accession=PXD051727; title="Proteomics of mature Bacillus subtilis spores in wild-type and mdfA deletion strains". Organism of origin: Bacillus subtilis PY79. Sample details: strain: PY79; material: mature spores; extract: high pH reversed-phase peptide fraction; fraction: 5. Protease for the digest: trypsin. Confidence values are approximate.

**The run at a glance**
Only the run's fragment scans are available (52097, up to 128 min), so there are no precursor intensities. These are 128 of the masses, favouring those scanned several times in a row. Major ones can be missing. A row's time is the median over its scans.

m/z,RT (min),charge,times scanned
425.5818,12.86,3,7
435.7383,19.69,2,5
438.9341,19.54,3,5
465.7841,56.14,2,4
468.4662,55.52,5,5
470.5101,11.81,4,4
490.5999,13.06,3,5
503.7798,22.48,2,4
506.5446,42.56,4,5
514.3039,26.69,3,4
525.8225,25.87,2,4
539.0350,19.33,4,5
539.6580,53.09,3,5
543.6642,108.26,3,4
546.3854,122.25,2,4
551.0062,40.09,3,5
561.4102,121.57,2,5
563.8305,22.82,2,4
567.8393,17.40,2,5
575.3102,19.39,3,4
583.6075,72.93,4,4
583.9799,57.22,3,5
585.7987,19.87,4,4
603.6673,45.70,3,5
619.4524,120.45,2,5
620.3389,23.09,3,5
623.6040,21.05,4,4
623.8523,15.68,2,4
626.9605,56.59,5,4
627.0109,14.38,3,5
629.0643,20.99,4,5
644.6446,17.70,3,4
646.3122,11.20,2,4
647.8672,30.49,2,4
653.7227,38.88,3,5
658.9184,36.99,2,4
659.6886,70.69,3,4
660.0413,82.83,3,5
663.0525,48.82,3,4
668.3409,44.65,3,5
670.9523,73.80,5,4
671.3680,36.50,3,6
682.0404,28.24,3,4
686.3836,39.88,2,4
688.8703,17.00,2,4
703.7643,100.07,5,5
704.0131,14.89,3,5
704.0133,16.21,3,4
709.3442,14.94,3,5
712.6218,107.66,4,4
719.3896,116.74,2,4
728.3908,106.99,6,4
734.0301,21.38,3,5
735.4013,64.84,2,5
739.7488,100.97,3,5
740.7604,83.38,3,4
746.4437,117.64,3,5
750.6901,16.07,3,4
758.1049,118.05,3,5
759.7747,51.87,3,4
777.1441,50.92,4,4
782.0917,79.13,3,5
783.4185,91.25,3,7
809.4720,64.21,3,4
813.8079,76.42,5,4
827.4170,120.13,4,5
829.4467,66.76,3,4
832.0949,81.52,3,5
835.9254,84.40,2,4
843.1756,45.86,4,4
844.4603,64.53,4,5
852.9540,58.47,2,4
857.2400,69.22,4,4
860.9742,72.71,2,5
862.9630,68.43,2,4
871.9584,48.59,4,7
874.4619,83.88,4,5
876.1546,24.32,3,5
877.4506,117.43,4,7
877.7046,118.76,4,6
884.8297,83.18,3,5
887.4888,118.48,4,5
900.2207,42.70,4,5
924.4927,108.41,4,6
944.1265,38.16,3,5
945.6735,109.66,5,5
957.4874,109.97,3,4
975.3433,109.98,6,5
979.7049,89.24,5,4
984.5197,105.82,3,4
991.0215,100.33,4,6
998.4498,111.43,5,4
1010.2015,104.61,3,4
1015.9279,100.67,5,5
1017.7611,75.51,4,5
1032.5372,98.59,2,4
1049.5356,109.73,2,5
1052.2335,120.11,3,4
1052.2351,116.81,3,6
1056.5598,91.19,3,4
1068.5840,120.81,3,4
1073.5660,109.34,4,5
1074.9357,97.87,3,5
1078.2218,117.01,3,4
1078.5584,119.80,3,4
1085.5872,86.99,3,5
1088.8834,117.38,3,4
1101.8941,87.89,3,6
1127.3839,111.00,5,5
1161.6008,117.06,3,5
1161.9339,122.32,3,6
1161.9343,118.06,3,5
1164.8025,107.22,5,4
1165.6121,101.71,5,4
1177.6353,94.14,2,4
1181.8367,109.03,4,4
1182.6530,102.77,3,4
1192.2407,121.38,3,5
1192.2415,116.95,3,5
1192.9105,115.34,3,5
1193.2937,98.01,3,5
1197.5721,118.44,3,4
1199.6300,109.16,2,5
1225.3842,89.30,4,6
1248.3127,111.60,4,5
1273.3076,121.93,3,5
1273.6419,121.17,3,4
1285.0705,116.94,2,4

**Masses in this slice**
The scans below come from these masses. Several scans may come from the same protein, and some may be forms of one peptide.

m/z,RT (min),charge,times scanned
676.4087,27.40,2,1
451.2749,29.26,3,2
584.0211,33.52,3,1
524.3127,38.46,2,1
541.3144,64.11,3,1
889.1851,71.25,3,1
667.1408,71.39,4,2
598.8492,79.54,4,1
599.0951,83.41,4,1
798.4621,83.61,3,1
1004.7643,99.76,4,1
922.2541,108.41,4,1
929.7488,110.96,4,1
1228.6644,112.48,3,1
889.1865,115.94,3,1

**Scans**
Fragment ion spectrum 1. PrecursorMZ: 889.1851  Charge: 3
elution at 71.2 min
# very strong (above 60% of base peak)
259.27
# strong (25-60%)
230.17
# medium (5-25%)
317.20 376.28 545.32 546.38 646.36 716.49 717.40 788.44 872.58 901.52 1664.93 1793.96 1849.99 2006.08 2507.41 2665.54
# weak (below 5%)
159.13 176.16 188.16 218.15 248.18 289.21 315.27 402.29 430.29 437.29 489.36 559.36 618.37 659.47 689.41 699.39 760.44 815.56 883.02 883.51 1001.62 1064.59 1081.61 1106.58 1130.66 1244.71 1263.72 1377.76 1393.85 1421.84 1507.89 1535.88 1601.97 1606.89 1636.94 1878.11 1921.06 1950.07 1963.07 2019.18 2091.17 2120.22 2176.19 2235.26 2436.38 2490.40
Call: [+229.1629]-SIDTAAIYK[+229.1629]NEEGVGIGIK[+229.1629] [secure, 99%]
Explained peaks:
- tag ion, 230.17
- a1+, 289.21
- b1+, 317.20
- y1+, 376.28
- a2+, 402.29
- b2+, 430.29
- y2+, 489.36
- b3+, 545.32
- y3+, 546.38
- a4+, 618.37
- b4+, 646.36
- y4+, 659.47
- a5+, 689.41
- b5-H2O+, 699.39
- y5+, 716.49
- b5+, 717.40
- a6+, 760.44
- b6+, 788.44
- y6+, 815.56
- y7+, 872.58
- y12++, 883.02
- prec-NH3+++, 883.51
- b7+, 901.52
- y8+, 1001.62
- b8+, 1064.59
- y9+, 1130.66
- y10+, 1244.71
- a9+, 1393.85
- b9+, 1421.84
- a10+, 1507.89
- b10+, 1535.88
- y11+, 1601.97
- a11+, 1636.94
- b11+, 1664.93
- b12+, 1793.96
- y13+, 1878.11
- b14+, 1950.07
- prec+, 2665.54

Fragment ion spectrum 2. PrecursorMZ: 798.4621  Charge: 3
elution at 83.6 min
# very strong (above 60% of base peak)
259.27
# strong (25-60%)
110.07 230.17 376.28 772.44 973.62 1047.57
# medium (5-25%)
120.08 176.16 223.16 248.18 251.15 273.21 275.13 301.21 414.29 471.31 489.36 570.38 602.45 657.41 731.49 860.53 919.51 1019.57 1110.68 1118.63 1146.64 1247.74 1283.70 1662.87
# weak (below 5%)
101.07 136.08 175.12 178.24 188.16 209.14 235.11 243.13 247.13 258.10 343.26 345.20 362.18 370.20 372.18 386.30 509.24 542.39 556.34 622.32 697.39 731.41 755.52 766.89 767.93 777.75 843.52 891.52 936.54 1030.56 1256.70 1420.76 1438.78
Call: [+229.1629]-AIGVSN[+0.9840]FQVHHLEELLK[+229.1629] [secure, 99%]
Explained peaks:
- Imm-Q, 101.07
- Imm-H, 110.07
- Imm-F, 120.08
- HL-CO internal, 223.16
- tag ion, 230.17
- LE internal, 243.13
- HH-CO internal, 247.13
- HL internal, 251.15
- a1+, 273.21
- HH internal, 275.13
- b1+, 301.21
- LEE internal, 372.18
- y1+, 376.28
- a2+, 386.30
- b2+, 414.29
- b3+, 471.31
- y2+, 489.36
- HLEE internal, 509.24
- a4+, 542.39
- b4+, 570.38
- y3+, 602.45
- b5+, 657.41
- y4+, 731.49
- b6+, 772.44
- y5+, 860.53
- a7+, 891.52
- b7+, 919.51
- y6+, 973.62
- a8+, 1019.57
- b8+, 1047.57
- y7+, 1110.68
- b9+, 1146.64
- y8+, 1247.74
- b10+, 1283.70
- b11+, 1420.76

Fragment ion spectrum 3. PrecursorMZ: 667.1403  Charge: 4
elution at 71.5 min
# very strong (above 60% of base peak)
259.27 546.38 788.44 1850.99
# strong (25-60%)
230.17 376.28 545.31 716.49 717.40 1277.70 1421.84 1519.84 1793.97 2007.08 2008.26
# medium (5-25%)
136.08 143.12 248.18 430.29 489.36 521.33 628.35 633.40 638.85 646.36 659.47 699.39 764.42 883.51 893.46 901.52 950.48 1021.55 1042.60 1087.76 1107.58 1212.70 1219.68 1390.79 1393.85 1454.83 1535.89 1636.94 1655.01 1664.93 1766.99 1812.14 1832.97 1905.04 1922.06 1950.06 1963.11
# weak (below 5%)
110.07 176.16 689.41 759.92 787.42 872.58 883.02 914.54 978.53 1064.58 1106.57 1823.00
The same neutral mass as scan 1, in a different charge state and at about the same time. Recurring here: scan 1's b14+, y1+, y2+, y3+, y4+, y5+, y7+ and y12++.
Call: [+229.1629]-SIDTAAIYK[+229.1629]NEEGVGIGIK[+229.1629] [secure, 99%]
Explained peaks:
- Imm-Y, 136.08
- tag ion, 230.17
- y1+, 376.28
- b2+, 430.29
- y2+, 489.36
- YK[+229.1629] internal, 521.33
- b3+, 545.31
- y3+, 546.38
- b4-H2O+, 628.35
- b4+, 646.36
- y4+, 659.47
- a5+, 689.41
- b5-H2O+, 699.39
- y5+, 716.49
- b5+, 717.40
- YK[+229.1629]NE internal, 764.42
- b6+, 788.44
- y7+, 872.58
- y12++, 883.02
- b7-H2O+, 883.51
- b7+, 901.52
- b8+, 1064.58
- a9+, 1393.85
- b9+, 1421.84
- b10+, 1535.89
- a11+, 1636.94
- b11+, 1664.93
- b12+, 1793.97
- a13+, 1823.00
- b13-H2O+, 1832.97
- b13+, 1850.99
- a14+, 1922.06
- b14+, 1950.06
- b15+, 2007.08

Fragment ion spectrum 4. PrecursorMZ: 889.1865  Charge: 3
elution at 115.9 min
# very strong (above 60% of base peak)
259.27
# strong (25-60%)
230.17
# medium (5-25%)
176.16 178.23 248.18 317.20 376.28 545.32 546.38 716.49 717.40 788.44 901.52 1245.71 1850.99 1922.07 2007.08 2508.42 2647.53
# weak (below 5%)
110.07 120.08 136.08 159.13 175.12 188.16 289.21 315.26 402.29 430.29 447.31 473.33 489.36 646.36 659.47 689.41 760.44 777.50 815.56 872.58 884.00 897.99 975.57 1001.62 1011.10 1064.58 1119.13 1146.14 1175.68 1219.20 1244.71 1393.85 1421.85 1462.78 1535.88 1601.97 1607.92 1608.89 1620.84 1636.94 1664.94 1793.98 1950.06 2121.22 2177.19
The same precursor as scan 1, but 45 min later. Recurring here: that scan's y3+, y4+, y5+, y6+, y7+, y8+, y10+ and y11+.
Call: [+229.1629]-SIDTAAIYK[+229.1629]NEEGVGIGIK[+229.1629] [secure, 99%]
Explained peaks:
- Imm-Y, 136.08
- tag ion, 230.17
- a1+, 289.21
- b1+, 317.20
- y1+, 376.28
- a2+, 402.29
- b2+, 430.29
- y2+, 489.36
- b3+, 545.32
- y3+, 546.38
- b4+, 646.36
- y4+, 659.47
- a5+, 689.41
- y5+, 716.49
- b5+, 717.40
- a6+, 760.44
- b6+, 788.44
- y6+, 815.56
- y7+, 872.58
- b7+, 901.52
- y8+, 1001.62
- b8+, 1064.58
- y10+, 1244.71
- a9+, 1393.85
- b9+, 1421.85
- b10+, 1535.88
- y11+, 1601.97
- a11+, 1636.94
- b11+, 1664.94
- b12+, 1793.98
- b13+, 1850.99
- a14+, 1922.07
- b14+, 1950.06
- b15+, 2007.08
- b17+, 2177.19

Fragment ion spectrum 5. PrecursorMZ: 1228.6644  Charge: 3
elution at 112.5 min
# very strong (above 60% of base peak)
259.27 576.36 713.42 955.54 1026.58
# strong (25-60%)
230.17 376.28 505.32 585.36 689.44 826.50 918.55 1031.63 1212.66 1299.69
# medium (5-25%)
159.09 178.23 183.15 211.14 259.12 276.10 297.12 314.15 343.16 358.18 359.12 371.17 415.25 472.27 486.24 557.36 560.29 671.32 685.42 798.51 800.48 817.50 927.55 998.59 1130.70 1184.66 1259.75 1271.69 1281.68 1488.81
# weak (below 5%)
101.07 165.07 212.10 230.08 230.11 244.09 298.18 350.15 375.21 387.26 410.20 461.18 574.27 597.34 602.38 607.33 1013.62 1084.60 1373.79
Call: [+229.1629]-GQGIQLEAWSPLM[+15.9949]QGQLLDNEVLTQIAEK[+229.1629] [secure, 99%]
Explained peaks:
- Imm-Q, 101.07
- Imm-W, 159.09
- PL-CO internal, 183.15
- PL internal, 211.14
- TQ-H2O internal, 212.10
- DN internal, 230.08
- TQ internal, 230.11
- tag ion, 230.17
- NE internal, 244.09
- M[+15.9949]Q internal, 276.10
- SPL internal, 298.18
- QGQ internal, 314.15
- LDN internal, 343.16
- PLM[+15.9949] internal, 358.18
- DNE internal, 359.12
- y1+, 376.28
- a2+, 387.26
- b2+, 415.25
- M[+15.9949]QGQ internal, 461.18
- b3+, 472.27
- PLM[+15.9949]Q internal, 486.24
- y2+, 505.32
- a4+, 557.36
- y3+, 576.36
- b4+, 585.36
- PLM[+15.9949]QGQ internal, 671.32
- a5+, 685.42
- y4+, 689.44
- b5+, 713.42
- a6+, 798.51
- y5-NH3+, 800.48
- y5+, 817.50
- b6+, 826.50
- y6+, 918.55
- a7+, 927.55
- b7+, 955.54
- a8+, 998.59
- y7-H2O+, 1013.62
- b8+, 1026.58
- y7+, 1031.63
- y8+, 1130.70
- a9+, 1184.66
- b9+, 1212.66
- y9+, 1259.75
- a10+, 1271.69
- b10-H2O+, 1281.68
- b10+, 1299.69
- y10+, 1373.79
- y11+, 1488.81

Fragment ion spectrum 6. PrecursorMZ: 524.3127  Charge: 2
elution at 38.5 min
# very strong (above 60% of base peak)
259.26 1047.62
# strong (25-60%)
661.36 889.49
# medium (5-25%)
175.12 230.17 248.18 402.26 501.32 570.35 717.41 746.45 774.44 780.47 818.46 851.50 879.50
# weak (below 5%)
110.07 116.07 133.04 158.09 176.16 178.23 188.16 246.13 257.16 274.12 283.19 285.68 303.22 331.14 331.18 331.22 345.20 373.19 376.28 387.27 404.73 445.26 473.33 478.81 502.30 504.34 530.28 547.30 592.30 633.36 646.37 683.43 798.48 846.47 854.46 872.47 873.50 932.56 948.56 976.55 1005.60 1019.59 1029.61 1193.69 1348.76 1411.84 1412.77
Call: [+229.1629]-TAVC[+57.0215]LVR [secure, 99%]
Explained peaks:
- Imm-C(cam), 133.04
- y1-NH3+, 158.09
- y1+, 175.12
- tag ion, 230.17
- y2-NH3+, 257.16
- a1+, 303.22
- AVC[+57.0215] internal, 331.14
- b1+, 331.22
- VC[+57.0215]L internal, 373.19
- y3+, 387.27
- b2+, 402.26
- a3+, 473.33
- b3+, 501.32
- y4-NH3+, 530.28
- y4+, 547.30
- a4+, 633.36
- y5+, 646.37
- b4+, 661.36
- y6+, 717.41
- a5+, 746.45
- b5+, 774.44
- prec+, 1047.62

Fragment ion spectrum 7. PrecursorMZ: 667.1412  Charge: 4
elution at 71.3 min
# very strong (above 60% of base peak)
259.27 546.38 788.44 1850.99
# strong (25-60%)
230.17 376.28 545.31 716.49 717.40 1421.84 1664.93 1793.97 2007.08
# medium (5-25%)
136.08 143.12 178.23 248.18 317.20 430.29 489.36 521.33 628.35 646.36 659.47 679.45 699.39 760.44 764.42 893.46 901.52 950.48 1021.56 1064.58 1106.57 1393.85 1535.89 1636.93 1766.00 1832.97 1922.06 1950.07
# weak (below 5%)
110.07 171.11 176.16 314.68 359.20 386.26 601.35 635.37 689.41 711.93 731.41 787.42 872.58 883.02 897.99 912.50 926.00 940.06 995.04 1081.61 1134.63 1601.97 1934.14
Same neutral mass as scan 4, at another charge, but 45 min earlier. Recurring here: that scan's b15+, y1+, y2+, y3+, y4+, y5+, y7+ and y11+.
Call: [+229.1629]-SIDTAAIYK[+229.1629]NEEGVGIGIK[+229.1629] [secure, 99%]
Explained peaks:
- Imm-Y, 136.08
- GI-CO internal, 143.12
- GI internal, 171.11
- tag ion, 230.17
- b1+, 317.20
- y1+, 376.28
- b2+, 430.29
- y2+, 489.36
- YK[+229.1629] internal, 521.33
- b3+, 545.31
- y3+, 546.38
- K[+229.1629]NE internal, 601.35
- b4-H2O+, 628.35
- YK[+229.1629]N internal, 635.37
- b4+, 646.36
- y4+, 659.47
- a5+, 689.41
- b5-H2O+, 699.39
- y5+, 716.49
- b5+, 717.40
- a6+, 760.44
- YK[+229.1629]NE internal, 764.42
- b6+, 788.44
- y7+, 872.58
- y12++, 883.02
- b7+, 901.52
- b13++, 926.00
- b15-H2O++, 995.04
- b8+, 1064.58
- a9+, 1393.85
- b9+, 1421.84
- b10+, 1535.89
- y11+, 1601.97
- a11+, 1636.93
- b11+, 1664.93
- b12+, 1793.97
- b13-H2O+, 1832.97
- b13+, 1850.99
- a14+, 1922.06
- b14+, 1950.07
- b15+, 2007.08

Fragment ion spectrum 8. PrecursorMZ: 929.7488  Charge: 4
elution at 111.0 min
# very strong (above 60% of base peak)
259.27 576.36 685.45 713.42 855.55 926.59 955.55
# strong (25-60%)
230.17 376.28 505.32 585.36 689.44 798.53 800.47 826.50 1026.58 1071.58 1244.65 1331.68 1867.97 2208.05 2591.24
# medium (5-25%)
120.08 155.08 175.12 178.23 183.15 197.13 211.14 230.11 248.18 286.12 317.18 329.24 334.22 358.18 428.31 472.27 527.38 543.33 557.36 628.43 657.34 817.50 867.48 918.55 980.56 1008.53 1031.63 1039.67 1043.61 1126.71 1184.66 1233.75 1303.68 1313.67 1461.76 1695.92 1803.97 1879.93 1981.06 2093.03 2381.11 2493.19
Against scan 5, the neutral mass is about 31.99 Da heavier. The peaks in common include that scan's b8+, y1+, y2+, y3+, y4+, y5+, y6+ and y7+. Moved by the same mass: that scan's b9+ to 1244.65, b10+ to 1331.68.
Call: [+229.1629]-GQGIQLEAW[+31.9898]SPLM[+15.9949]QGQLLDNEVLTQIAEK[+229.1629] [probable, 90%]
Explained peaks:
- PL-CO internal, 183.15
- PL internal, 211.14
- TQ internal, 230.11
- tag ion, 230.17
- PLM[+15.9949] internal, 358.18
- y1+, 376.28
- b3+, 472.27
- y2+, 505.32
- a4+, 557.36
- y3+, 576.36
- b4+, 585.36
- y4+, 689.44
- b5+, 713.42
- y5-NH3+, 800.47
- y5+, 817.50
- b6+, 826.50
- y6+, 918.55
- b7+, 955.55
- b8+, 1026.58
- y7+, 1031.63
- b9+, 1244.65
- a10+, 1303.68
- b10-H2O+, 1313.67
- b10+, 1331.68

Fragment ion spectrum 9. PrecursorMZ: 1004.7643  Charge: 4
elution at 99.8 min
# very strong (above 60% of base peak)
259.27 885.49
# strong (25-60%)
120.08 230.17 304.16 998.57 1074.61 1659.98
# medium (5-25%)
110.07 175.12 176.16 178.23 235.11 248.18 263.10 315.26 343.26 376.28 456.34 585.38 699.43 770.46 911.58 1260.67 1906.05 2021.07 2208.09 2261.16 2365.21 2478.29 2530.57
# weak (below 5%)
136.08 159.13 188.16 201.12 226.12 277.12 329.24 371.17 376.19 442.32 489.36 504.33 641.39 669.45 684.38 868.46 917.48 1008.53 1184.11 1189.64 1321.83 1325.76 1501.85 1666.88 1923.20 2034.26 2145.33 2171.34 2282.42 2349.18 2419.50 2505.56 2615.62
Call: [+229.1629]-IIENADIFDFELSQEDMDK[+229.1629]IDALNK[+229.1629]DER isolated at M+2 [probable, 85%]; alternatively another sequence or form [outside chance, 15%]
Explained peaks:
- Imm-F, 120.08
- y1+, 175.12
- LS internal, 201.12
- tag ion, 230.17
- FD-CO internal, 235.11
- FD internal, 263.10
- FE internal, 277.12
- y2+, 304.16
- a1+, 315.26
- b1+, 343.26
- DIF internal, 376.19
- b2+, 456.34
- b3+, 585.38
- b4+, 699.43
- b5+, 770.46
- b6-NH3+, 868.46
- b6+, 885.49
- b7+, 998.57
- y7+, 1074.61
- y8+, 1189.64
- b9+, 1260.67
- y10+, 1659.98
- y12+, 1906.05
- y13+, 2021.07
- y15-NH3+, 2261.16
- y16+, 2365.21
- y17+, 2478.29

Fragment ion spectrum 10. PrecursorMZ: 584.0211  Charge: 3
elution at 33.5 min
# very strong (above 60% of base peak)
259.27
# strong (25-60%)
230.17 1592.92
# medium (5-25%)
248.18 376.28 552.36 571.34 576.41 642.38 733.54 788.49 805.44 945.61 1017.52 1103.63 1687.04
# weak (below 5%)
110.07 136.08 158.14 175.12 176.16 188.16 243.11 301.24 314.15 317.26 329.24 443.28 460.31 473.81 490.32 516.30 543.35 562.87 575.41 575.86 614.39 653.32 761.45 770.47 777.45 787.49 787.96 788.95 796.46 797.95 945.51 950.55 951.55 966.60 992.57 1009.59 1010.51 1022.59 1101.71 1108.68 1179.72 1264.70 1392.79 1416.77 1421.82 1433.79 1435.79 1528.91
Call: [+229.1629]-VNQAYPN[+0.9840]K[+229.1629]K[+229.1629] [secure, 99%]
Explained peaks:
- Imm-Y, 136.08
- tag ion, 230.17
- a1+, 301.24
- NQA internal, 314.15
- b1+, 329.24
- y1+, 376.28
- b2+, 443.28
- a3+, 543.35
- b3+, 571.34
- a4+, 614.39
- b4+, 642.38
- y2+, 733.54
- a5+, 777.45
- b5+, 805.44
- y4+, 945.61
- b7+, 1017.52
- y5+, 1108.68
- y6+, 1179.72
- y8+, 1421.82

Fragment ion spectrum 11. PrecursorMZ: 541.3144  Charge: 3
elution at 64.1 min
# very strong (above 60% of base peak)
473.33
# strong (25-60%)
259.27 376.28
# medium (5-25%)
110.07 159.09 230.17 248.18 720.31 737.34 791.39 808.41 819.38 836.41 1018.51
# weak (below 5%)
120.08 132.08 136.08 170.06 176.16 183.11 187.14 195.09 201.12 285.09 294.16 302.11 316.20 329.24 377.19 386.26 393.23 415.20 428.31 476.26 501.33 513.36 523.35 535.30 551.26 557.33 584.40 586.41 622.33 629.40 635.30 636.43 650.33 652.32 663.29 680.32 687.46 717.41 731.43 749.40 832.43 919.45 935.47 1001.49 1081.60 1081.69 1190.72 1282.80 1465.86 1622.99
Call: WDLQHGVVTIPK[+229.1629] [secure, 99%]
Explained peaks:
- Imm-H, 110.07
- Imm-W, 159.09
- VT-H2O internal, 183.11
- HG internal, 195.09
- VT internal, 201.12
- tag ion, 230.17
- HGV internal, 294.16
- b2+, 302.11
- y1+, 376.28
- HGVV internal, 393.23
- b3+, 415.20
- y2+, 473.33
- y3+, 586.41
- a5+, 652.32
- b5-NH3+, 663.29
- b5+, 680.32
- y4+, 687.46
- b6-NH3+, 720.31
- b6+, 737.34
- a7+, 808.41
- b7-NH3+, 819.38
- b7+, 836.41
- b8+, 935.47
- b9-H2O+, 1018.51
- y9-NH3+, 1190.72

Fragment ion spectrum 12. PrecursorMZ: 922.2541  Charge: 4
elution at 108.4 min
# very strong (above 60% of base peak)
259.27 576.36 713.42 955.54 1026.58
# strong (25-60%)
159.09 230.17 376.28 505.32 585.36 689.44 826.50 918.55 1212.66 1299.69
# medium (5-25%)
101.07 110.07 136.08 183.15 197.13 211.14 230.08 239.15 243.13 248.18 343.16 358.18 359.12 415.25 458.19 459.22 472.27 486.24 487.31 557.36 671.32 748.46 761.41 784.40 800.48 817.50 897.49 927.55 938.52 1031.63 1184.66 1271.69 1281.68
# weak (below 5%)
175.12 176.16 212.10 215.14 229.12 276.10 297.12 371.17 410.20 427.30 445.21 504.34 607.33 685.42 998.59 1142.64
Call: [+229.1629]-GQGIQLEAWSPLM[+15.9949]QGQLLDNEVLTQIAEK[+229.1629] isolated at M+2 [probable, 90%]
Explained peaks:
- Imm-Q, 101.07
- Imm-W, 159.09
- PL-CO internal, 183.15
- LT-H2O internal, 197.13
- PL internal, 211.14
- LT internal, 215.14
- LD internal, 229.12
- DN internal, 230.08
- tag ion, 230.17
- LE internal, 243.13
- M[+15.9949]Q internal, 276.10
- LDN internal, 343.16
- PLM[+15.9949] internal, 358.18
- DNE internal, 359.12
- y1+, 376.28
- b2+, 415.25
- SPLM[+15.9949] internal, 445.21
- DNEV internal, 458.19
- b3+, 472.27
- PLM[+15.9949]Q internal, 486.24
- y2-H2O+, 487.31
- y2+, 505.32
- a4+, 557.36
- y3+, 576.36
- b4+, 585.36
- PLM[+15.9949]QGQ internal, 671.32
- a5+, 685.42
- y4+, 689.44
- b5+, 713.42
- y5-NH3+, 800.48
- y5+, 817.50
- b6+, 826.50
- y6+, 918.55
- a7+, 927.55
- b7-NH3+, 938.52
- b7+, 955.54
- a8+, 998.59
- b8+, 1026.58
- y7+, 1031.63
- a9+, 1184.66
- b9+, 1212.66
- a10+, 1271.69
- b10-H2O+, 1281.68
- b10+, 1299.69

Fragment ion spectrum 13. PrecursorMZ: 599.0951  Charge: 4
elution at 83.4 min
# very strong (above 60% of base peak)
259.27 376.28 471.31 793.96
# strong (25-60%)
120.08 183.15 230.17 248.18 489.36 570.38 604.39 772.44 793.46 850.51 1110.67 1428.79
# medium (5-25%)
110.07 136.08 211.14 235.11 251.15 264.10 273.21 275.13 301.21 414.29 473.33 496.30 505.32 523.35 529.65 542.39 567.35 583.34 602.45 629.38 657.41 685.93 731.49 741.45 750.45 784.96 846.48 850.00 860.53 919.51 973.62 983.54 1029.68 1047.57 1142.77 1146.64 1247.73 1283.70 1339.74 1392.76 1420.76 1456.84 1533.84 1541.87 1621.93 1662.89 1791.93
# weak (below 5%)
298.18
Same neutral mass as scan 2, in a different charge state and at about the same time. Recurring here: scan 2's y1+, y2+, y3+, y4+, y5+, y6+, y7+ and y8+.
Call: [+229.1629]-AIGVSN[+0.9840]FQVHHLEELLK[+229.1629] [secure, 99%]
Explained peaks:
- Imm-H, 110.07
- Imm-F, 120.08
- tag ion, 230.17
- HL internal, 251.15
- a1+, 273.21
- HH internal, 275.13
- b1+, 301.21
- y1+, 376.28
- b2+, 414.29
- b3+, 471.31
- y2+, 489.36
- a4+, 542.39
- b4+, 570.38
- y3+, 602.45
- b5+, 657.41
- y4+, 731.49
- b6+, 772.44
- y5+, 860.53
- b7+, 919.51
- y6+, 973.62
- b8+, 1047.57
- y7+, 1110.67
- b9+, 1146.64
- y8+, 1247.73
- b10+, 1283.70
- a11+, 1392.76
- b11+, 1420.76
- y10-H2O+, 1456.84
- b12+, 1533.84
- y11+, 1621.93
- b13+, 1662.89
- b14+, 1791.93

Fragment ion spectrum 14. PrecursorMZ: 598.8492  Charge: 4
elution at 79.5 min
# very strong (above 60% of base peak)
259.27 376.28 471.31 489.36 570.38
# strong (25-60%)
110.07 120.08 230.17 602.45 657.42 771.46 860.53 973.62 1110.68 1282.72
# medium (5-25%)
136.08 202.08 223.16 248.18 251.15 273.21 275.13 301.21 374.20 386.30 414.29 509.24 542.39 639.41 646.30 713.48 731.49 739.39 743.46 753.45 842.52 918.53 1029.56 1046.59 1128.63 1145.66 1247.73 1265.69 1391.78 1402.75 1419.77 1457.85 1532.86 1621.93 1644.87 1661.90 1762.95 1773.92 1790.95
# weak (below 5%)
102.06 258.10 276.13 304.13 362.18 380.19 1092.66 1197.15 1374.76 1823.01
Compared with scan 13, the neutral mass is about 0.98 Da lighter. Recurring here: that scan's y2+, y3+, y4+, y5+, y6+, y7+, y8+ and y11+. Shifted by that mass: that scan's b6+ to 771.46, b7+ to 918.53, b8+ to 1046.59, b9+ to 1145.66, b10+ to 1282.72.
Call: [+229.1629]-AIGVSNFQVHHLEELLK[+229.1629] [secure, 99%]
Explained peaks:
- Imm-E, 102.06
- Imm-H, 110.07
- Imm-F, 120.08
- SN internal, 202.08
- HL-CO internal, 223.16
- tag ion, 230.17
- HL internal, 251.15
- a1+, 273.21
- HH internal, 275.13
- FQ internal, 276.13
- b1+, 301.21
- HLE-H2O internal, 362.18
- VHH internal, 374.20
- y1+, 376.28
- HLE internal, 380.19
- a2+, 386.30
- b2+, 414.29
- b3+, 471.31
- y2+, 489.36
- HLEE internal, 509.24
- a4+, 542.39
- b4+, 570.38
- y3+, 602.45
- b5-H2O+, 639.41
- b5+, 657.42
- y4-H2O+, 713.48
- y4+, 731.49
- a6+, 743.46
- b6-H2O+, 753.45
- b6+, 771.46
- y5-H2O+, 842.52
- y5+, 860.53
- b7+, 918.53
- y6+, 973.62
- b8-NH3+, 1029.56
- b8+, 1046.59
- y7-H2O+, 1092.66
- y7+, 1110.68
- b9-NH3+, 1128.63
- b9+, 1145.66
- y8+, 1247.73
- b10-NH3+, 1265.69
- b10+, 1282.72
- a11+, 1391.78
- b11-NH3+, 1402.75
- b11+, 1419.77
- y10-NH3+, 1457.85
- b12+, 1532.86
- y11+, 1621.93
- b13-NH3+, 1644.87
- b13+, 1661.90
- a14+, 1762.95
- b14-NH3+, 1773.92
- b14+, 1790.95
- y13+, 1823.01

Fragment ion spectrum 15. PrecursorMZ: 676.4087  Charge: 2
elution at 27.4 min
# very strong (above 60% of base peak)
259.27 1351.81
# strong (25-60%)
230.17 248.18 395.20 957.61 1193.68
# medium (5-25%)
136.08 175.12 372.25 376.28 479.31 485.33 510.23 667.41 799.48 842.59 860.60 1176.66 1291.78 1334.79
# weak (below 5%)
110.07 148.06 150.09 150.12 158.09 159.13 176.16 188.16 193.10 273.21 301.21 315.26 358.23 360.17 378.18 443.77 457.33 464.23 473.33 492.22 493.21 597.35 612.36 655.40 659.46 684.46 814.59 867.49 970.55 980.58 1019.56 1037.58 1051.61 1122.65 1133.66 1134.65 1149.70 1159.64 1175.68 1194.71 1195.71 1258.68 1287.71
Call: [+229.1629]-AAIK[+229.1629]N[+0.9840]GYR [secure, 99%]
Explained peaks:
- Imm-Y, 136.08
- y1-NH3+, 158.09
- y1+, 175.12
- tag ion, 230.17
- a1+, 273.21
- b1+, 301.21
- b2+, 372.25
- y3-NH3+, 378.18
- y3+, 395.20
- a3+, 457.33
- b5++, 479.31
- b3+, 485.33
- y4-H2O+, 492.22
- y4-NH3+, 493.21
- y4+, 510.23
- prec-H2O++, 667.41
- a4+, 814.59
- b4+, 842.59
- y5+, 867.49
- b5+, 957.61
- y6+, 980.58
- y7+, 1051.61
- prec+, 1351.81

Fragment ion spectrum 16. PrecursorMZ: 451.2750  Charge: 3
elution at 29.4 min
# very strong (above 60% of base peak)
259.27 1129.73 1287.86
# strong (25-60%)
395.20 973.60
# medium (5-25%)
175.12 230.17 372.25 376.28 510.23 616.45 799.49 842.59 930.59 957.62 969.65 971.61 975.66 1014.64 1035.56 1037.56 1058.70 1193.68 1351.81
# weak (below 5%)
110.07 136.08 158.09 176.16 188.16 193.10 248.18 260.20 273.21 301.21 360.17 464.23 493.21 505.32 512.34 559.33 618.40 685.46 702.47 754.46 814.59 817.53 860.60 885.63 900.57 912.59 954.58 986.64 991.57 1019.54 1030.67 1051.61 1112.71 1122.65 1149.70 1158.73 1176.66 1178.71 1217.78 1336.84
The same neutral mass as scan 15, in a different charge state, but 2 min later. The peaks in common include scan 15's b1+, b2+, b4+, b5+, y1+, y3+, y4+ and y7+.
Call: [+229.1629]-AAIK[+229.1629]N[+0.9840]GYR [secure, 99%]
Explained peaks:
- Imm-Y, 136.08
- y1-NH3+, 158.09
- y1+, 175.12
- tag ion, 230.17
- a1+, 273.21
- b1+, 301.21
- b2+, 372.25
- y3+, 395.20
- y4-NH3+, 493.21
- y4+, 510.23
- a4+, 814.59
- b4+, 842.59
- b5+, 957.62
- a6+, 986.64
- b6+, 1014.64
- y7+, 1051.61
- prec+, 1351.81

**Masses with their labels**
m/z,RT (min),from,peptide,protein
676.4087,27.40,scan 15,[+229.1629]-AAIK[+229.1629]N[+0.9840]GYR,yvgN
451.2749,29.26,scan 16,[+229.1629]-AAIK[+229.1629]N[+0.9840]GYR,yvgN
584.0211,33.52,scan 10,[+229.1629]-VNQAYPN[+0.9840]K[+229.1629]K[+229.1629],phoE
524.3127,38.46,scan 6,[+229.1629]-TAVC[+57.0215]LVR,phoE
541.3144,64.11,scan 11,WDLQHGVVTIPK[+229.1629],yvgN
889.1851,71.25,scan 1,[+229.1629]-SIDTAAIYK[+229.1629]NEEGVGIGIK[+229.1629],yvgN
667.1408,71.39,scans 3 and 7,[+229.1629]-SIDTAAIYK[+229.1629]NEEGVGIGIK[+229.1629],yvgN
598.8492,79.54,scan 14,[+229.1629]-AIGVSNFQVHHLEELLK[+229.1629],yvgN
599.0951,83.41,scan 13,[+229.1629]-AIGVSN[+0.9840]FQVHHLEELLK[+229.1629],yvgN
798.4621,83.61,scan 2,[+229.1629]-AIGVSN[+0.9840]FQVHHLEELLK[+229.1629],yvgN
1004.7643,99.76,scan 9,[+229.1629]-IIENADIFDFELSQEDMDK[+229.1629]IDALNK[+229.1629]DER isolated at M+2,yvgN
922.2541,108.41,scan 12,[+229.1629]-GQGIQLEAWSPLM[+15.9949]QGQLLDNEVLTQIAEK[+229.1629] isolated at M+2,yvgN
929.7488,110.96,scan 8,[+229.1629]-GQGIQLEAW[+31.9898]SPLM[+15.9949]QGQLLDNEVLTQIAEK[+229.1629],yvgN
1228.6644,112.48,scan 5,[+229.1629]-GQGIQLEAWSPLM[+15.9949]QGQLLDNEVLTQIAEK[+229.1629],yvgN
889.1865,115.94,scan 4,[+229.1629]-SIDTAAIYK[+229.1629]NEEGVGIGIK[+229.1629],yvgN

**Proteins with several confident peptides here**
- Scans 1, 2, 3, 4, 5, 7, 8, 9, 11, 12, 13, 14, 15 and 16: 6 peptides of Glyoxal reductase (yvgN, O32210). These scans cover residues 39-65, 137-153, 181-209, 221-232 and 239-266 of its 276 residues.
- Scans 6 and 10: 2 peptides of Uncharacterized phosphatase PhoE (phoE, O07617). These scans cover residues 2-8 and 125-133 of its 193 residues.